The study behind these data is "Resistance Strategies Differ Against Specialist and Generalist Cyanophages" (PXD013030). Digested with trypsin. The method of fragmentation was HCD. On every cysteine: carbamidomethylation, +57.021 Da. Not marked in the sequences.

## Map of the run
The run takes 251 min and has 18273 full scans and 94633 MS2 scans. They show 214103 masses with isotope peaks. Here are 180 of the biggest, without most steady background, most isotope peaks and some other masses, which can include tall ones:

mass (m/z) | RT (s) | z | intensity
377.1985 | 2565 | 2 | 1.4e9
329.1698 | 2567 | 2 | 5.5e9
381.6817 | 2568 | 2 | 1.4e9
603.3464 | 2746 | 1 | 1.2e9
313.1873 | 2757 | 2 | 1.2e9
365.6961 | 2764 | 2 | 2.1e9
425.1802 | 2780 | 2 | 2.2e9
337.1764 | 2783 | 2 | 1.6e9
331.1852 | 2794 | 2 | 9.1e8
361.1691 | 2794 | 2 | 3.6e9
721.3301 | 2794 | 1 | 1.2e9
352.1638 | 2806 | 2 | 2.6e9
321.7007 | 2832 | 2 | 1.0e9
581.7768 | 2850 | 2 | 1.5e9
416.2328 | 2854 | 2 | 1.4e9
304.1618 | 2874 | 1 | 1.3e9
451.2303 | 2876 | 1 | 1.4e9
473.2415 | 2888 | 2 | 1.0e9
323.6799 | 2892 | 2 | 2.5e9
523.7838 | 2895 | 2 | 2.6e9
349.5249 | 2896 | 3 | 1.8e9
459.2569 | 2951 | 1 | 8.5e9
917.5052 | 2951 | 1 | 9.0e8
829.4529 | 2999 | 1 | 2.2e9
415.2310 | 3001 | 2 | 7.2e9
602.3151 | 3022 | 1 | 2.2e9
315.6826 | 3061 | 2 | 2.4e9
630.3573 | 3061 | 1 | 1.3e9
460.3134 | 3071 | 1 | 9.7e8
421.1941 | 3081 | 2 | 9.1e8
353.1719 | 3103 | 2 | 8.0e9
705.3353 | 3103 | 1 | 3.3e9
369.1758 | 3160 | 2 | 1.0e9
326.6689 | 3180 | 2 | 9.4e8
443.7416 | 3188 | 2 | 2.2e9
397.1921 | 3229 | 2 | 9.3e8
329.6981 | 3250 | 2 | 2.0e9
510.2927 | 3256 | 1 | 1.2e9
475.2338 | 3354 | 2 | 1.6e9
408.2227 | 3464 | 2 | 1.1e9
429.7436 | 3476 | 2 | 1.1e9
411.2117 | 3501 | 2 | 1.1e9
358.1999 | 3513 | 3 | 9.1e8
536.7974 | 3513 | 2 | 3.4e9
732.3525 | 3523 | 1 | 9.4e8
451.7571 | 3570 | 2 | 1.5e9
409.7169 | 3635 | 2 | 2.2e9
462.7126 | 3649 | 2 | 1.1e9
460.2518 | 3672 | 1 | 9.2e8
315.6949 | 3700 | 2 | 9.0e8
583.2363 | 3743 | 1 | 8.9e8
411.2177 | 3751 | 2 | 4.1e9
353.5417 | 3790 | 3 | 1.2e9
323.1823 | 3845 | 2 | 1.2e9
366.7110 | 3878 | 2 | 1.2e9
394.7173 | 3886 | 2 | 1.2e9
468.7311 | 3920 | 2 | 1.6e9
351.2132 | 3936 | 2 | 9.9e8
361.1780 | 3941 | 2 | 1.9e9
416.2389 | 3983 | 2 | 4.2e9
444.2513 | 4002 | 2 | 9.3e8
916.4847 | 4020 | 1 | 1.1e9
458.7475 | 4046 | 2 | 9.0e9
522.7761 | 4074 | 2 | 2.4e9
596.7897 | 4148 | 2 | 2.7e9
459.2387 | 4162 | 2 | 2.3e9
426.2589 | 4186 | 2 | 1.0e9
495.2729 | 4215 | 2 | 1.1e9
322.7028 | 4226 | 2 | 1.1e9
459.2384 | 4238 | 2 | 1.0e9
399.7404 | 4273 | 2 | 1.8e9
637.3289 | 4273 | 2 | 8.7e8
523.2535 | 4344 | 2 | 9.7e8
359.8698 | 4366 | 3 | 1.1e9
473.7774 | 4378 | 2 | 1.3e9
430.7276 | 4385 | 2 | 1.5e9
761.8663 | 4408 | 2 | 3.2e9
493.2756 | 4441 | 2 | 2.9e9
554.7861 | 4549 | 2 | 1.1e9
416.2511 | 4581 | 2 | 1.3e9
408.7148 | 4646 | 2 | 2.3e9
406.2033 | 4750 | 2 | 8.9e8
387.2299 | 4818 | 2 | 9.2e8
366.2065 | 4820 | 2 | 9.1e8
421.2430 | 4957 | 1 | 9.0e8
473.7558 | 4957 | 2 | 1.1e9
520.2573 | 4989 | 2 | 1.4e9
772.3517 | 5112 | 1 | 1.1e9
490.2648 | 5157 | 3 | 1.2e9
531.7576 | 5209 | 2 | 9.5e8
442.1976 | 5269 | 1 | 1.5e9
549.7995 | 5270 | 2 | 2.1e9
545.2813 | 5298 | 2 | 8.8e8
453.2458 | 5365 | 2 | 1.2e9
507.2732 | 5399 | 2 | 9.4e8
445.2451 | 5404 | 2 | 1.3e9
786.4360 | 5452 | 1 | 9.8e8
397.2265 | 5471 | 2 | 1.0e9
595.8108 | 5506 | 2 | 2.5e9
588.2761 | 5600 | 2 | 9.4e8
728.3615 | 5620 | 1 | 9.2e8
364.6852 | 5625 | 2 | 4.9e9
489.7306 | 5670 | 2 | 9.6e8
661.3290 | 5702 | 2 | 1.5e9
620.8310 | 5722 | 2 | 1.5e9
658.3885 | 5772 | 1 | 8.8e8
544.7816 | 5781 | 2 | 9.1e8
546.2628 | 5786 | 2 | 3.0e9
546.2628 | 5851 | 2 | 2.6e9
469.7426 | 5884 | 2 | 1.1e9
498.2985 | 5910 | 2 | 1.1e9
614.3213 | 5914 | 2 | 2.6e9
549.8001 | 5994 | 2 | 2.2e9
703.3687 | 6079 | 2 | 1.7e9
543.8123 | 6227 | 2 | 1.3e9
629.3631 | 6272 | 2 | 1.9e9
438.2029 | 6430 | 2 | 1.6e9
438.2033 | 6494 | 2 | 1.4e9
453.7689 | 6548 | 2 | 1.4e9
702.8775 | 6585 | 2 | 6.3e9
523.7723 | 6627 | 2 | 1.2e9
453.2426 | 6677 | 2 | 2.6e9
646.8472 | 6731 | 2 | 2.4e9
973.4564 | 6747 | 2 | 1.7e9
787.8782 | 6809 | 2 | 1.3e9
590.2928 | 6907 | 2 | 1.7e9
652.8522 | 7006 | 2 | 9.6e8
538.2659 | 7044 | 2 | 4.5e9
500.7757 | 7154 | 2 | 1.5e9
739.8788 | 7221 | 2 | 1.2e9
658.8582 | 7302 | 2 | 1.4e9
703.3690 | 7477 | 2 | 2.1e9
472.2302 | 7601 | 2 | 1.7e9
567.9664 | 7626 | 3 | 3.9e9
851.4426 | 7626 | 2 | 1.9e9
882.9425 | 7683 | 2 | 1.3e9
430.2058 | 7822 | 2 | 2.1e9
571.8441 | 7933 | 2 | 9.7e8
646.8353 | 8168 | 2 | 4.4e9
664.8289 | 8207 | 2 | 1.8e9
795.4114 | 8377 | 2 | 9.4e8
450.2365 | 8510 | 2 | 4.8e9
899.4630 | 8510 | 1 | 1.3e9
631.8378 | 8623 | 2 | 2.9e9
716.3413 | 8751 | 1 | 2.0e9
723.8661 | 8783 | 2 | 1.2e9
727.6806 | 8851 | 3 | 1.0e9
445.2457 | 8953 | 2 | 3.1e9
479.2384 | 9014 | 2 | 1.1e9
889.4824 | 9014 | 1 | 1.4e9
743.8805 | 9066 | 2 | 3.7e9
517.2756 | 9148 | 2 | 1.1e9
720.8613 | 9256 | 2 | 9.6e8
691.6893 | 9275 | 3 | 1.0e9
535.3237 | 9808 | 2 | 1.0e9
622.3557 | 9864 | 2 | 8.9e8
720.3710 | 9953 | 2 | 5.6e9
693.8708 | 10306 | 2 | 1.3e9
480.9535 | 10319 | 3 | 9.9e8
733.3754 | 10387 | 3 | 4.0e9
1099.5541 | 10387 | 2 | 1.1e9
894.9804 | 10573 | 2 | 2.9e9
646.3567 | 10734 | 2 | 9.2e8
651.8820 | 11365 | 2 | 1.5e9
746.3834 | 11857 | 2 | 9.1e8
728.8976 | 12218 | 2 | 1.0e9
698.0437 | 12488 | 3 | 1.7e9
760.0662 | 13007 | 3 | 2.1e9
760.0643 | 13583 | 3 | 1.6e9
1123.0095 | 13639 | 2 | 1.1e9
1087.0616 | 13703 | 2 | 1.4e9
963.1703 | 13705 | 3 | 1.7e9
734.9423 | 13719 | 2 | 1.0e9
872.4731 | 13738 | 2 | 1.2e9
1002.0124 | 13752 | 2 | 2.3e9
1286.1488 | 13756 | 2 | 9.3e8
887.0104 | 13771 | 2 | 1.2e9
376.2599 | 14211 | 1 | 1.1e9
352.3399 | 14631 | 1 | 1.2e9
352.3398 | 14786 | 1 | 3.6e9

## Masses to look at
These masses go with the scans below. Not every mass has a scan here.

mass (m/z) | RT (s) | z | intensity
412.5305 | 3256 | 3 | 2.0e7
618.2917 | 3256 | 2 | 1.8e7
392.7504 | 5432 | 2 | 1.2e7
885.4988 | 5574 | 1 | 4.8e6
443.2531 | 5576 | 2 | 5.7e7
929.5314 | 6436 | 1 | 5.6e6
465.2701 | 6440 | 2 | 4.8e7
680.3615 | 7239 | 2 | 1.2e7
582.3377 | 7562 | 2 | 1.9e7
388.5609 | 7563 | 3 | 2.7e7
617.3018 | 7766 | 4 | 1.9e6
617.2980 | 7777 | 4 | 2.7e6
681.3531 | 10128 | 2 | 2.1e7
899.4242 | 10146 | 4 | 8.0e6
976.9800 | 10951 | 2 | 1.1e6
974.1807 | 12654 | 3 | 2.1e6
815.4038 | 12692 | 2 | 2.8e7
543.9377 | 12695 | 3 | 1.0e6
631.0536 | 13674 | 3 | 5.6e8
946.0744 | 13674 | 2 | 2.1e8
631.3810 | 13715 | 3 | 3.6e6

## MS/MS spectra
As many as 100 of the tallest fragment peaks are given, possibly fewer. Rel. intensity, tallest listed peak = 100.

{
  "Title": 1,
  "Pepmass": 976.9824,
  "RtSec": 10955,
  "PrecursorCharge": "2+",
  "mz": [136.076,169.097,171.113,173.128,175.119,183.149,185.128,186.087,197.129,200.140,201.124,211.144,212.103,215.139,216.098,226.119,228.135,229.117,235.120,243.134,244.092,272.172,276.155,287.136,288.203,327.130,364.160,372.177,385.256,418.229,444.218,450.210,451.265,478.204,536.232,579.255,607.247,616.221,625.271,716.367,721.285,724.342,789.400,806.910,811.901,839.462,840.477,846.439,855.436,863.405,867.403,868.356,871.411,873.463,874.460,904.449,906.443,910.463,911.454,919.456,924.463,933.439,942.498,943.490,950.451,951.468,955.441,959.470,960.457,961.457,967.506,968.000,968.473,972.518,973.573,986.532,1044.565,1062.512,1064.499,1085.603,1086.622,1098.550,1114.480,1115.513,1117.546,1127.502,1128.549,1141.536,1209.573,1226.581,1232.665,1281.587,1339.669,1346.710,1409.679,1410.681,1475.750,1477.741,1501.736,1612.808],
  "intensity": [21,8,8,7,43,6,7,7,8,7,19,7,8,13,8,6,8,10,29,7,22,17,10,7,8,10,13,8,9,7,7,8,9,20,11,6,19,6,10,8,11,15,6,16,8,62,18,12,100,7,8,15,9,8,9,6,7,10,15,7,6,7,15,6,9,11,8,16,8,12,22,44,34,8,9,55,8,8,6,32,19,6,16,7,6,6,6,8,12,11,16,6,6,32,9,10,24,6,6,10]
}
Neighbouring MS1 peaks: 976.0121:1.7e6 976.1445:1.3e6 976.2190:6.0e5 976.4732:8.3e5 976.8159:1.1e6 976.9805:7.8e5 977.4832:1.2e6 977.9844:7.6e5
Sequences that fit: {"DQPHENFVFPEEVLPR": 0.99}
Fragment assignments:
175.119  y1
183.149  internal LP-CO
201.124  internal EV-CO
211.144  internal LP
216.098  a2
226.119  internal QP
229.117  internal EV
235.120  internal PH
244.092  b2
272.172  y2
364.160  internal PHE
385.256  y3
450.210  a4
478.204  b4
579.255  a5
607.247  b5
625.271  internal PHENF
721.285  b6
724.342  internal PHENFV
806.910  y13++
839.462  y7
846.439  y14-H2O++
855.436  y14++
868.356  b7
910.463  y15-H2O++
919.456  y15++
968.473  precursor-NH3++
986.532  y8
1085.603  y9
1232.665  y10
1346.710  y11
1475.750  y12
1612.808  y13

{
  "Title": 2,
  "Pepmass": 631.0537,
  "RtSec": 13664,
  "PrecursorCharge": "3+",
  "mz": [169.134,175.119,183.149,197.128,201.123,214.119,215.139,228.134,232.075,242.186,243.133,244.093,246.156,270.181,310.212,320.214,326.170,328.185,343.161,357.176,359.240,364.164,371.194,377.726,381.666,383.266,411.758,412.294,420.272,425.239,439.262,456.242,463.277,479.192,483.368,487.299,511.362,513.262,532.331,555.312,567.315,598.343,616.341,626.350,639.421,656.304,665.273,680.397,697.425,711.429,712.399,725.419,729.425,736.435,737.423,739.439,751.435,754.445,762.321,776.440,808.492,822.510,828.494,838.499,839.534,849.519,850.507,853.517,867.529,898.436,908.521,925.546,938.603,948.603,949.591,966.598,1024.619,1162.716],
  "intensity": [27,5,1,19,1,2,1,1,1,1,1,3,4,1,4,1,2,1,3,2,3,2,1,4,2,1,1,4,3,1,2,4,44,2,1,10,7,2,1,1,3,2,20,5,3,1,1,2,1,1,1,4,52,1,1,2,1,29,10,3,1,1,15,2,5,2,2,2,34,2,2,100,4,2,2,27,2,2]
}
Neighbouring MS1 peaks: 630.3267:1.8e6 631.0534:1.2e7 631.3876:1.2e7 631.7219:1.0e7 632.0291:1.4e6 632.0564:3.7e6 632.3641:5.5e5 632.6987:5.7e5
Sequences that fit: {"KIGLVQDLVPVLEQIAR": 0.99}
Fragment assignments:
169.134  internal VP-CO
175.119  y1
197.128  internal VP
215.139  internal LE-CO
228.134  internal VQ
242.186  b2
243.133  internal LE
244.093  internal QD
246.156  y2
270.181  internal GLV
310.212  internal LVP
320.214  b6++
328.185  internal DLV
343.161  internal VQD
357.176  internal QDL
359.240  y3
371.194  internal LEQ
377.726  b7++
383.266  internal IGLV
412.294  b4
425.239  internal DLVP
456.242  internal LVQD
463.277  y8++
483.368  a5
487.299  y4
511.362  b5
532.331  b10++
567.315  internal PVLEQ
616.341  y5
639.421  b6
680.397  internal PVLEQI
712.399  y6-NH3
729.425  y6
736.435  b7-H2O
737.423  b7-NH3
754.445  b7
828.494  y7
839.534  a8
849.519  b8-H2O
850.507  b8-NH3
867.529  b8
908.521  y8-NH3
925.546  y8
938.603  a9
966.598  b9
1024.619  y9
1162.716  b11

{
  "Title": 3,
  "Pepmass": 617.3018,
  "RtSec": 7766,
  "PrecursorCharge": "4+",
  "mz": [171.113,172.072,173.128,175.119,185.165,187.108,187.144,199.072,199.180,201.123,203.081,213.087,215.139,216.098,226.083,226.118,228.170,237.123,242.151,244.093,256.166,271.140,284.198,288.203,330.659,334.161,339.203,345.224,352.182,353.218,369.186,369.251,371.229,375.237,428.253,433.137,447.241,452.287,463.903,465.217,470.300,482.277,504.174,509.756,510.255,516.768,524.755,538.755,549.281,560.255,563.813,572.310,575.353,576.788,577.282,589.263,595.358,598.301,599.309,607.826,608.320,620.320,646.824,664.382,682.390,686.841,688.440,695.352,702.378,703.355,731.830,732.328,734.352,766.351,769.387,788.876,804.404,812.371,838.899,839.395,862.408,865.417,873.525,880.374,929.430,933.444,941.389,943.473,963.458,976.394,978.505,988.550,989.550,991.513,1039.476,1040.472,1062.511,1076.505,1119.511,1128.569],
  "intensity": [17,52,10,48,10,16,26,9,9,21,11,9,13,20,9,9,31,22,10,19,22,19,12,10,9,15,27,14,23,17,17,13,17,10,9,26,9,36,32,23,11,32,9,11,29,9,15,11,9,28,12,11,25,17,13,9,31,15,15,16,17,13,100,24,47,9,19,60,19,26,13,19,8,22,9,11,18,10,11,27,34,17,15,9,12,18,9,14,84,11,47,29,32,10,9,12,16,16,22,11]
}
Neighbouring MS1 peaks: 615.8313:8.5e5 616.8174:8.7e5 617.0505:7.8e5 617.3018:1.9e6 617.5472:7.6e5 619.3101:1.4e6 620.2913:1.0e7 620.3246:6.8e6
Sequences that fit: {"TYLHHYNFPPYSVGETRPMR with an M+1 precursor": 0.90}
Fragment assignments:
175.119  y1
187.108  y4+++
237.123  a2
463.903  y12+++
465.217  b7++
516.768  y9++
538.755  b8++
598.301  y10++
646.824  y11++
686.841  y12-NH3++
695.352  y12++
734.352  y18+++
838.899  b14++
839.395  b14++ isotope
929.430  b7
1076.505  b8

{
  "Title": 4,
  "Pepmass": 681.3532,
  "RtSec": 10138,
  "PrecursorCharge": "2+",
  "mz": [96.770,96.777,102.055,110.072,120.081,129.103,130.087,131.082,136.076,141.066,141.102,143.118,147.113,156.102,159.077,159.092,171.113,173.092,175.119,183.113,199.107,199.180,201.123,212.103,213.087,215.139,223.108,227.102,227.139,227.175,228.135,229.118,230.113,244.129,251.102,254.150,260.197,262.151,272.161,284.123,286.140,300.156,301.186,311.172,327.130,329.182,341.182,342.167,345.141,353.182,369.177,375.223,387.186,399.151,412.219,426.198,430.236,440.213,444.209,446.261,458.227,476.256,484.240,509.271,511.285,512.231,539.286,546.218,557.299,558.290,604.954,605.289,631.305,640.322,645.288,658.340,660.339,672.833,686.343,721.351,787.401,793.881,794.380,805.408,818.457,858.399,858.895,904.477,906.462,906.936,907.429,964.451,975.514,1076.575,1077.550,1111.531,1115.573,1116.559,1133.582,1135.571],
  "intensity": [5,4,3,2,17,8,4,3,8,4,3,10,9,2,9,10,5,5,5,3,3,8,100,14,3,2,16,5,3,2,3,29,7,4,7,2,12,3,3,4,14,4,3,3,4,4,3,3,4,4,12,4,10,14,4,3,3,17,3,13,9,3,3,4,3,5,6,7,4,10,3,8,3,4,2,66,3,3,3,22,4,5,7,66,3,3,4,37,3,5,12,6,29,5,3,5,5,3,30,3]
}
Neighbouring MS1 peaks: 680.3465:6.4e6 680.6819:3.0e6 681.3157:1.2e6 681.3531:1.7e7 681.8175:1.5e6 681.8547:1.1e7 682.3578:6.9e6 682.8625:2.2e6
Sequences that fit: unassigned

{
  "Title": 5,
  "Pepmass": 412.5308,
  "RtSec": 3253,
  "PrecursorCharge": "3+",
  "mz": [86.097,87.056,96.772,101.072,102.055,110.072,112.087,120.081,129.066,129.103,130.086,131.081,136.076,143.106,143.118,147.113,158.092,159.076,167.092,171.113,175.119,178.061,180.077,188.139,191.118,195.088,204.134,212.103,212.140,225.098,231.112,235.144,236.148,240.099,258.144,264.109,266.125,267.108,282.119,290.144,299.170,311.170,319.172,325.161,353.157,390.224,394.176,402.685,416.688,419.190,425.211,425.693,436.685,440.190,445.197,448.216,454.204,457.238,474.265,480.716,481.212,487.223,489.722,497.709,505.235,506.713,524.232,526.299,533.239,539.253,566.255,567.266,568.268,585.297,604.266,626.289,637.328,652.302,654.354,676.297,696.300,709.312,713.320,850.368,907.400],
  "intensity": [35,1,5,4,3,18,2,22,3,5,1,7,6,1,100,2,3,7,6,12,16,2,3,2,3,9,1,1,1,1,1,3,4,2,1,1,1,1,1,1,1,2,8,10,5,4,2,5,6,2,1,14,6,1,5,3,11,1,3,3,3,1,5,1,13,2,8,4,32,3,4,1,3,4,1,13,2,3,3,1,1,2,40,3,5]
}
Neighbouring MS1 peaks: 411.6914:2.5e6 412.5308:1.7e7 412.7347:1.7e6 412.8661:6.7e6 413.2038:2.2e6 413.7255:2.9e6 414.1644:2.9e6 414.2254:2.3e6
Sequences that fit: {"GISAGHSSNSYR": 0.99}
Fragment assignments:
86.097  imm(L/I)
87.056  imm(N)
101.072  internal AG-CO
110.072  imm(H)
112.087  imm(R-NH3)
129.066  internal AG
131.081  internal SA-CO
136.076  imm(Y)
143.118  a2
158.092  y1-NH3
159.076  internal SA
167.092  internal GH-CO
171.113  b2
175.119  y1
195.088  internal GH
225.098  internal HS
258.144  b3
264.109  internal GHS-H2O
266.125  internal AGH
282.119  internal GHS
311.170  b4-H2O
353.157  internal SAGH
416.688  y7-H2O++
425.211  y3
425.693  y7++
445.197  y8-H2O++
454.204  y8++
480.716  y9-H2O++
481.212  y9-NH3++
489.722  y9++
524.232  y10-H2O++
533.239  y10++
539.253  y4
626.289  y5
696.300  y6-NH3
713.320  y6
907.400  y8

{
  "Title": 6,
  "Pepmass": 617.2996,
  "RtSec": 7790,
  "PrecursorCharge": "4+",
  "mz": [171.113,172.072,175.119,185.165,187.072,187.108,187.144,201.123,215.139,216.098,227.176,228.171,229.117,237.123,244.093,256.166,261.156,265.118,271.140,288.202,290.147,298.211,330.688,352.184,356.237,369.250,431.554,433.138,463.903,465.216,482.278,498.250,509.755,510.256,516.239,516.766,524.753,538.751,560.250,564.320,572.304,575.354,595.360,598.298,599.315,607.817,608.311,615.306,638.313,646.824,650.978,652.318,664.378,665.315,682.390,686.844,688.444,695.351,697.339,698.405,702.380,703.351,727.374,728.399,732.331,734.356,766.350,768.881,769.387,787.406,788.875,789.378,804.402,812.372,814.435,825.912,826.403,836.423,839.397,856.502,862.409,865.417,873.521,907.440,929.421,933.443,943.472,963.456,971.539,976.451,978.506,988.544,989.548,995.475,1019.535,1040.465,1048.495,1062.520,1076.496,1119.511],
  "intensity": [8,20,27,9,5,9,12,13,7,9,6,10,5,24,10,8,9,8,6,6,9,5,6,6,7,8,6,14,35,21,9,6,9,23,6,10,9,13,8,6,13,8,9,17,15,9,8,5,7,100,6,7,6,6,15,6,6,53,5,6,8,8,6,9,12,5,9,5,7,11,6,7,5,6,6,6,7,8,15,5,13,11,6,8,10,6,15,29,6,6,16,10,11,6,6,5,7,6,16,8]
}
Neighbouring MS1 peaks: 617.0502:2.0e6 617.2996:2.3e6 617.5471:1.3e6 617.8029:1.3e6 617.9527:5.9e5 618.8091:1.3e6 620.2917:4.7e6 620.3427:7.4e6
Sequences that fit: {"TYLHHYNFPPYSVGETRPMR with an M+1 precursor": 0.99}
Fragment assignments:
175.119  y1
187.108  y4+++
237.123  a2
265.118  b2
330.688  y5++
431.554  y11+++
463.903  y12+++
465.216  b7++
516.766  y9++
538.751  b8++
598.298  y10++
638.313  y11-NH3++
646.824  y11++
650.978  y16+++
652.318  b5
686.844  y12-NH3++
695.351  y12++
734.356  y18+++
768.881  y13++
769.387  y13++ isotope
825.912  y14++
907.440  y15++
929.421  b7
1048.495  a8
1076.496  b8

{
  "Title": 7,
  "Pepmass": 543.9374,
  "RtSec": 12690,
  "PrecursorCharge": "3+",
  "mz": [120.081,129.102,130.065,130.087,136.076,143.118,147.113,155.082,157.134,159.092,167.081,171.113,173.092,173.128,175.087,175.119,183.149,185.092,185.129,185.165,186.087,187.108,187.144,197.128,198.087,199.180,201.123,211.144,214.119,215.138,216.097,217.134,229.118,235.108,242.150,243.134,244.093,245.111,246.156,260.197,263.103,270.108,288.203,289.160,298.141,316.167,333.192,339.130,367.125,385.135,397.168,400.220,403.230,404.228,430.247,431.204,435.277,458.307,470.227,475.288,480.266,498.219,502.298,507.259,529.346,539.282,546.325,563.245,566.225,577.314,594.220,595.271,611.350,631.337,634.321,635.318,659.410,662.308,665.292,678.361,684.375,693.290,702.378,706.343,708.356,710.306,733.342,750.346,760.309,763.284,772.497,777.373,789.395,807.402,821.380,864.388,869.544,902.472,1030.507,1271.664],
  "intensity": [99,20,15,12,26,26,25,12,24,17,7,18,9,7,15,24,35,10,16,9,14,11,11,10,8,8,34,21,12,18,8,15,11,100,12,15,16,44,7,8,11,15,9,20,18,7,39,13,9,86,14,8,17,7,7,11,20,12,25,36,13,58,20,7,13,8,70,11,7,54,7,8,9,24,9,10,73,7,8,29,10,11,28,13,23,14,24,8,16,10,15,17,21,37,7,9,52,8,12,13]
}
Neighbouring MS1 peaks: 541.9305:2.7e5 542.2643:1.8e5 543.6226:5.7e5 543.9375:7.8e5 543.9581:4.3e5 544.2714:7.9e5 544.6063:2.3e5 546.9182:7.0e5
Sequences that fit: {"VNEYGFIETPFWK": 0.99}
Fragment assignments:
120.081  imm(F)
129.102  y1-H2O
130.087  y1-NH3
136.076  imm(Y)
147.113  y1
159.092  imm(W)
214.119  b2
289.160  y4++
316.167  y2-NH3
333.192  y2
431.204  internal PFW
563.245  b5
577.314  y4
635.318  y10-H2O++
678.361  y5
693.290  b6-NH3
789.395  y6-H2O
807.402  y6
902.472  y7-H2O

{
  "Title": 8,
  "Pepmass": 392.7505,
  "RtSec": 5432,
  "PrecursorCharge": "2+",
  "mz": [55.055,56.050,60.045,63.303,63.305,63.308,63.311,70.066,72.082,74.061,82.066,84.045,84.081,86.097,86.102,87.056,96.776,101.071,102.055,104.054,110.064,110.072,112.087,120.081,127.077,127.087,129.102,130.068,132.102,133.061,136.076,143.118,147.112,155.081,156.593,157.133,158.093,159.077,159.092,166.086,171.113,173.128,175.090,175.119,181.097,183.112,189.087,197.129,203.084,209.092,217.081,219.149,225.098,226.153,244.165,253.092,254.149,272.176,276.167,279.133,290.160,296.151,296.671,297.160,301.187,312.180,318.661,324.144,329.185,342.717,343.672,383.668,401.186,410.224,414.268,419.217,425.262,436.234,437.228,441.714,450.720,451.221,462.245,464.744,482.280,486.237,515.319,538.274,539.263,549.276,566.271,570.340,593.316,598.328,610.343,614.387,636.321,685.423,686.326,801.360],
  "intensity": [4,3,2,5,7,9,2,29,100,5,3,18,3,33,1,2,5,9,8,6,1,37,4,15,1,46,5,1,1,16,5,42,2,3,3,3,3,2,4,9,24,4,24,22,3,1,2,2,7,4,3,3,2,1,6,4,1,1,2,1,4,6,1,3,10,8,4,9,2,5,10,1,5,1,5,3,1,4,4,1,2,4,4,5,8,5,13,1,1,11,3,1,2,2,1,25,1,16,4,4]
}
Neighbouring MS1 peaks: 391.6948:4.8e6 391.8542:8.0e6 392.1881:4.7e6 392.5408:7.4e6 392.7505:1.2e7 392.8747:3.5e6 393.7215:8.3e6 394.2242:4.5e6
Sequences that fit: {"VAVTLGPK": 0.99}
Fragment assignments:
70.066  imm(P)
72.082  imm(V)
74.061  imm(T)
84.081  imm(K-NH3)
86.097  imm(L/I)
129.102  y1-H2O
143.118  a2
147.112  y1
171.113  b2
226.153  y2-H2O
244.165  y2
301.187  y3
414.268  y4
515.319  y5
614.387  y6
685.423  y7

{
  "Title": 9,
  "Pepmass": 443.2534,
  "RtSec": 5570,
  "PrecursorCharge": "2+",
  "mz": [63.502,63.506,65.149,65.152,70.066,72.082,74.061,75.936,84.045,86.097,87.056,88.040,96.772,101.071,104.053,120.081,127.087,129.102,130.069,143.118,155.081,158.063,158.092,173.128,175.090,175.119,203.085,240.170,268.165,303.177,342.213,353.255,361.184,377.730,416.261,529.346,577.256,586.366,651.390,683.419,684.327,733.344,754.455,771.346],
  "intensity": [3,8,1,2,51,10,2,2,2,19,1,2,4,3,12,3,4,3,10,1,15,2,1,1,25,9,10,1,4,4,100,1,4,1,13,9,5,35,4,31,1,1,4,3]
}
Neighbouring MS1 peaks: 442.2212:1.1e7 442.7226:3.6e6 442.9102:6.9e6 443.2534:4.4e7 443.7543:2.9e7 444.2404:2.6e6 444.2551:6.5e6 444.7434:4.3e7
Sequences that fit: {"MAPGIIQR": 0.99}
Fragment assignments:
70.066  imm(P)
84.045  imm(Q-NH3)
86.097  imm(L/I)
101.071  imm(Q)
104.053  imm(M)
127.087  internal PG-CO
155.081  internal PG
158.092  y1-NH3
175.090  a2
175.119  y1
203.085  b2
268.165  internal PGI
303.177  y2
342.213  y6++
377.730  y7++
416.261  y3
529.346  y4
586.366  y5
683.419  y6
754.455  y7

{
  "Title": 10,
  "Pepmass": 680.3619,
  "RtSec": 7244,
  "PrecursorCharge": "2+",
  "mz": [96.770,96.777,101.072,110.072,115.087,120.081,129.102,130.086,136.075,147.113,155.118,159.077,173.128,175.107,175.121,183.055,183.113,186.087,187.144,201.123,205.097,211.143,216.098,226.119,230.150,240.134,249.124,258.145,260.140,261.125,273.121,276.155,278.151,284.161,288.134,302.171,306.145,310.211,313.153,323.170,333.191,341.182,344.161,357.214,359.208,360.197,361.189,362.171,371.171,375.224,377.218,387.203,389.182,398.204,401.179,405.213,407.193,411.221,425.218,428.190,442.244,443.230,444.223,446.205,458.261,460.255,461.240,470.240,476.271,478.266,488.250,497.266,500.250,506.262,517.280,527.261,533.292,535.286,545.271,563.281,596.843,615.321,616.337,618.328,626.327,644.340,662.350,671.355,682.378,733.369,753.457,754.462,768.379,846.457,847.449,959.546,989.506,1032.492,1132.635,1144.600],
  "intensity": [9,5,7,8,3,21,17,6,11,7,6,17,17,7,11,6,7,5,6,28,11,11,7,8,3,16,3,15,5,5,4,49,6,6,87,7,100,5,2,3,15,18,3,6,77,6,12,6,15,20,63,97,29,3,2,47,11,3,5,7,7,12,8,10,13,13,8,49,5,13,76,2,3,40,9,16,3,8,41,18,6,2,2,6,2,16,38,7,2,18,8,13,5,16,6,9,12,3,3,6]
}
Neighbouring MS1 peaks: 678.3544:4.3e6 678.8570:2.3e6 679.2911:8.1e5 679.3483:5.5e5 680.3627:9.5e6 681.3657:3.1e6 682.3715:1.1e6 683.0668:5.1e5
Sequences that fit: {"TNGQLITEDAGLK": 0.40}
Fragment assignments:
101.072  imm(Q)
129.102  y1-H2O
130.086  y1-NH3
147.113  y1
216.098  b2
273.121  b3
401.179  b4
671.355  precursor-H2O++
733.369  y7
846.457  y8
959.546  y9
1144.600  y11

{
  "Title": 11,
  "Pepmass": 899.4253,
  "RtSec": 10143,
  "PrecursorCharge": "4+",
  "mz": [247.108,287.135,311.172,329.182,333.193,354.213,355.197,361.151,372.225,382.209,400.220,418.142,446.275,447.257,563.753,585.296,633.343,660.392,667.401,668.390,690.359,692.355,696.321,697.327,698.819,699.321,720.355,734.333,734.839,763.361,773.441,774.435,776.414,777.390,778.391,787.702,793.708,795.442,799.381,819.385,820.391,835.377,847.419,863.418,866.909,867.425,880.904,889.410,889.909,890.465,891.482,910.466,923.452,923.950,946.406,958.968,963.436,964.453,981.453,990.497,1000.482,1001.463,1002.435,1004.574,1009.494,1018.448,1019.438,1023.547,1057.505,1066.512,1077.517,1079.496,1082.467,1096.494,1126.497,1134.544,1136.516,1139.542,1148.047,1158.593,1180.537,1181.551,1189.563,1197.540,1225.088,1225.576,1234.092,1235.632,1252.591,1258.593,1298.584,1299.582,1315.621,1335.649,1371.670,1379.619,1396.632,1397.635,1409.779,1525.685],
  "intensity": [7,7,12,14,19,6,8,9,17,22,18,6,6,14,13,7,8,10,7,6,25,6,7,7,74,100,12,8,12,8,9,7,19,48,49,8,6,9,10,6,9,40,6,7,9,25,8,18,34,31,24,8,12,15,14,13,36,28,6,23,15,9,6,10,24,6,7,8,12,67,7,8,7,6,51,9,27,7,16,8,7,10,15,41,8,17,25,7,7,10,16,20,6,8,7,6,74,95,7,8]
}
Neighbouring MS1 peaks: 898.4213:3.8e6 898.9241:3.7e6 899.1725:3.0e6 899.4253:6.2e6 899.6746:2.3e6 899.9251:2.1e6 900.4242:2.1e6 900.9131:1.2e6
Sequences that fit: {"VAGATPHDLGAPNERPFDATNYTAYQDCNLWK with an M+2 precursor": 0.90}
Fragment assignments:
287.135  internal ATN
333.193  y2
372.225  a5
382.209  b5-H2O
400.220  b5
446.275  y3
563.753  y8++
720.355  y5
799.381  b23+++
835.377  y6
923.452  b18++
923.950  b18++ isotope
946.406  y7-NH3
958.968  b19++
963.436  y7
990.497  b11
1000.482  b20-H2O++
1009.494  b20++
1057.505  b21-H2O++
1066.512  b21++
1126.497  y8
1139.542  b22-NH3++
1148.047  b22++
1189.563  b23-H2O++
1197.540  y9
1225.088  b24-H2O++
1225.576  b24-NH3++
1234.092  b24++
1298.584  y10
1299.582  y10 isotope
1315.621  b25++

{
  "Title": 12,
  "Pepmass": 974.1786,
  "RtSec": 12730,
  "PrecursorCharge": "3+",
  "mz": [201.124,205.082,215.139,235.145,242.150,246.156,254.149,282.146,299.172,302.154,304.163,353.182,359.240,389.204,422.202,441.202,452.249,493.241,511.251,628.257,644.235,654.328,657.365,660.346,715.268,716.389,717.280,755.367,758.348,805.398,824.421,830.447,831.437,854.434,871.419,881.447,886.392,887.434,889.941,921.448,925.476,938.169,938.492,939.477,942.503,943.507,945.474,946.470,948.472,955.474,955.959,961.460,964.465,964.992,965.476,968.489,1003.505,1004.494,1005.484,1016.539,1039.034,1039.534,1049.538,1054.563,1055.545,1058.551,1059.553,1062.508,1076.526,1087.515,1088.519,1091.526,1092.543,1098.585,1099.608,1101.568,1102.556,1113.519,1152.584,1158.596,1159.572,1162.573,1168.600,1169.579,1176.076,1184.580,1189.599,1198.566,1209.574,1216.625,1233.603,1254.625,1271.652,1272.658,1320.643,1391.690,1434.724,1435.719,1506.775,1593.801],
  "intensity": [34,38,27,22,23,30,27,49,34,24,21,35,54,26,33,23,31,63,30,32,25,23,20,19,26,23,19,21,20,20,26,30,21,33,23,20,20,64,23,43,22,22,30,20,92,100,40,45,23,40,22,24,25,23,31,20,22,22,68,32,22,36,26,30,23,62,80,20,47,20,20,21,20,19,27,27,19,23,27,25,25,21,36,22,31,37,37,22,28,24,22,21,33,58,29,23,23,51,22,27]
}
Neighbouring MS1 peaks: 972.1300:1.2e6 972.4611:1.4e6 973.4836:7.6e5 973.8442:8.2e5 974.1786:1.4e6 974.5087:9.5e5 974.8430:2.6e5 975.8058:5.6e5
Sequences that fit: unknown

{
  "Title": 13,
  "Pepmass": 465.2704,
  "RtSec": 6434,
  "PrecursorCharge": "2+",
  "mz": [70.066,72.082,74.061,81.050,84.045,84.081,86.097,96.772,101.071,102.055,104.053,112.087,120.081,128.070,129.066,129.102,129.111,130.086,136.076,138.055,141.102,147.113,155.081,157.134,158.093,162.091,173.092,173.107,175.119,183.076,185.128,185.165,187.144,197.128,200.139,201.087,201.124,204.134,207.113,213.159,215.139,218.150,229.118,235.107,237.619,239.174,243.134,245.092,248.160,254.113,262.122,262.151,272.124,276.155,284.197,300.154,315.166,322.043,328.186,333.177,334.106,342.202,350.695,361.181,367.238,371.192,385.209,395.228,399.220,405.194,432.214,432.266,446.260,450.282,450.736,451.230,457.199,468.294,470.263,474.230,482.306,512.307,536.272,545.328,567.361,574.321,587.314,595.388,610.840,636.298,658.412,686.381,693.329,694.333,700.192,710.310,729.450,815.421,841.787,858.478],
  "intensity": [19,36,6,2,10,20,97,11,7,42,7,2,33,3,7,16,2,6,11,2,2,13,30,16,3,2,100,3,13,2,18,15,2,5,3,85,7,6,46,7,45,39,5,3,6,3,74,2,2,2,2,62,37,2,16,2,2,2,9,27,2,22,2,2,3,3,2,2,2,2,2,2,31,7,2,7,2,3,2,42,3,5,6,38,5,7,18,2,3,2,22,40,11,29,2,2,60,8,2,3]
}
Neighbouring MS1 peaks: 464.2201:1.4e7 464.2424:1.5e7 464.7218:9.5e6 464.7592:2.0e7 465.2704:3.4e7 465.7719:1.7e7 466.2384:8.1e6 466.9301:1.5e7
Sequences that fit: {"AEALVLDAK": 0.99}
Fragment assignments:
72.082  imm(V)
84.045  imm(E-H2O)
84.081  imm(K-NH3)
86.097  imm(L/I)
102.055  imm(E)
129.102  y1-H2O
130.086  y1-NH3
147.113  y1
157.134  internal AL-CO
173.092  a2
183.076  b2-H2O
185.128  internal AL
185.165  internal LV-CO
200.139  y2-H2O
201.087  b2
201.124  y2-NH3
213.159  internal LV
218.150  y2
229.118  internal LD
254.113  b3-H2O
272.124  b3
284.197  internal ALV
300.154  internal LDA
315.166  y3-H2O
328.186  internal VLD
333.177  y3
385.209  b4
399.220  internal VLDA
446.260  y4
545.328  y5
658.412  y6
729.450  y7

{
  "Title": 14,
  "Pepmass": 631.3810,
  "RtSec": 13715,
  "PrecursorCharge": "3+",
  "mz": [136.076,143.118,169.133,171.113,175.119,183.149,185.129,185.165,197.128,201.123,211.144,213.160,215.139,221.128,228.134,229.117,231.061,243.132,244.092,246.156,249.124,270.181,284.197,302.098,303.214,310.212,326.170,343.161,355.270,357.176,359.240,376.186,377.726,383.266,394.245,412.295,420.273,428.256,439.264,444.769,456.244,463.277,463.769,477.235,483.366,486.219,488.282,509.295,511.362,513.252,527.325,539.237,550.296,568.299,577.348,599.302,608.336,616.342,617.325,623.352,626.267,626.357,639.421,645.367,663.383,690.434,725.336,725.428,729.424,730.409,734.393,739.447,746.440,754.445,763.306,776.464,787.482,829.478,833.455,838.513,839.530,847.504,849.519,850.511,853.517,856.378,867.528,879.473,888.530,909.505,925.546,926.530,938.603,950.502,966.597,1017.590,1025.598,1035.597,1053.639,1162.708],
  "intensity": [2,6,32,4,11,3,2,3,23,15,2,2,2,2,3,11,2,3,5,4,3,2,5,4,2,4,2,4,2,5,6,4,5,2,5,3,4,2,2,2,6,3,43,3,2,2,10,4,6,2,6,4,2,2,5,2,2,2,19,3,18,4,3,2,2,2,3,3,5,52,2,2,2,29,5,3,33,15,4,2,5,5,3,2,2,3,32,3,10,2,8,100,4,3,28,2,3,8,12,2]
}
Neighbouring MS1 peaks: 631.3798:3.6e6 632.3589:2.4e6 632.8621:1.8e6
Relative to scan 2, the neutral mass is about 0.98 Da heavier. Recurring here: scan 2's b7, b7++, b8, b9, b11, y1, y2 and y3. Shifted by that mass: that scan's y4 to 488.282, y5 to 617.325, y6 to 730.409, y7 to 829.478, y8 to 926.530.
Sequences that fit: {"KIGLVQDLVPVLEQ[+0.9840]IAR": 0.99}
Fragment assignments:
143.118  internal IG-CO
169.133  internal VP-CO
171.113  internal IG
175.119  y1
185.129  internal IA
185.165  internal LV-CO
197.128  internal VP
201.123  internal DL-CO
213.160  internal LV
215.139  internal LE-CO
228.134  internal VQ
229.117  internal DL
243.132  internal LE
244.092  internal QD
246.156  y2
270.181  internal GLV
284.197  internal IGL
310.212  internal LVP
343.161  internal VQD
357.176  internal QDL
359.240  y3
377.726  b7++
383.266  internal IGLV
412.295  b4
456.244  internal LVQD
463.769  y8++
483.366  a5
488.282  y4
511.362  b5
568.299  internal PVLEQ[+0.9840]
617.325  y5
639.421  b6
730.409  y6
754.445  b7
829.478  y7
839.530  a8
849.519  b8-H2O
867.528  b8
909.505  y8-NH3
926.530  y8
938.603  a9
966.597  b9
1025.598  y9
1162.708  b11

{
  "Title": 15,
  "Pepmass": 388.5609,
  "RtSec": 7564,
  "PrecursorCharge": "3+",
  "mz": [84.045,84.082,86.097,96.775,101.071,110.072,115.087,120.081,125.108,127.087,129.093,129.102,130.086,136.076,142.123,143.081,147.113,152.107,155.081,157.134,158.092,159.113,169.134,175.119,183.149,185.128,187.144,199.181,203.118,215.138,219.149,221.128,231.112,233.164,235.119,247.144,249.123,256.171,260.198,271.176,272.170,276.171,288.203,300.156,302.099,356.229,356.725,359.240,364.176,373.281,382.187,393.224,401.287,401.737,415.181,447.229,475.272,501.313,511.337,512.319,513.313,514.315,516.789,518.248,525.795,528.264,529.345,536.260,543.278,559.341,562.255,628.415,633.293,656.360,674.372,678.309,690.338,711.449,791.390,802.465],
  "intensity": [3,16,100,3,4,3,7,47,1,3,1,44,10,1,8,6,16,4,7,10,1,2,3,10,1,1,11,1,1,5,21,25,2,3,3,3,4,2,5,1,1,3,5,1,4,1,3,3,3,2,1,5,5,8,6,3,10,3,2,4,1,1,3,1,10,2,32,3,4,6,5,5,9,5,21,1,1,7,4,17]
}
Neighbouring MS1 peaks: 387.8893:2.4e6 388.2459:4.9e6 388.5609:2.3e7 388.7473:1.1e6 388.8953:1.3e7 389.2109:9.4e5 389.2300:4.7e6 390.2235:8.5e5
Sequences that fit: {"LTFKDGELIK": 0.99}
Fragment assignments:
84.045  imm(E-H2O)
84.082  imm(K-NH3)
86.097  imm(L/I)
120.081  imm(F)
129.102  y1-H2O
130.086  y1-NH3
147.113  y1
187.144  y3++
215.138  b2
221.128  internal TF-CO
231.112  internal TF-H2O
249.123  internal TF
260.198  y2
276.171  internal FK
300.156  internal GEL
302.099  internal DGE
373.281  y3
393.224  y7-NH3++
401.737  y7++
415.181  internal DGEL
475.272  y8++
516.789  y9-H2O++
525.795  y9++
559.341  y5
656.360  y6-H2O
674.372  y6
791.390  b7
802.465  y7

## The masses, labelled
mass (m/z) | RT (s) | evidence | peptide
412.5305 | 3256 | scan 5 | GISAGHSSNSYR
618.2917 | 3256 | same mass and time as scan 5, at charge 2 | GISAGHSSNSYR
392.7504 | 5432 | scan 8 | VAVTLGPK
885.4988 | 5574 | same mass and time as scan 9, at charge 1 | MAPGIIQR
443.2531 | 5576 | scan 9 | MAPGIIQR
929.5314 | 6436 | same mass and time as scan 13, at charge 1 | AEALVLDAK
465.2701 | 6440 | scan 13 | AEALVLDAK
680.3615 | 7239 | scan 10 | TNGQLITEDAGLK (only a guess)
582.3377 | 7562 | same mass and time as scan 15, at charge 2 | LTFKDGELIK
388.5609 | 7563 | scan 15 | LTFKDGELIK
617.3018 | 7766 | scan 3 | TYLHHYNFPPYSVGETRPMR with an M+1 precursor
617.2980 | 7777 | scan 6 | TYLHHYNFPPYSVGETRPMR with an M+1 precursor
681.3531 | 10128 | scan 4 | unknown
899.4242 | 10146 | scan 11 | VAGATPHDLGAPNERPFDATNYTAYQDCNLWK with an M+2 precursor
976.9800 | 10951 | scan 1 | DQPHENFVFPEEVLPR
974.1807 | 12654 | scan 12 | unknown
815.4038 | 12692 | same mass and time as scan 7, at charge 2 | VNEYGFIETPFWK
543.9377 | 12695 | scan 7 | VNEYGFIETPFWK
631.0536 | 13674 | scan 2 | KIGLVQDLVPVLEQIAR
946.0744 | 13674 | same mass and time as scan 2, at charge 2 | KIGLVQDLVPVLEQIAR
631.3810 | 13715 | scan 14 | KIGLVQDLVPVLEQ[+0.9840]IAR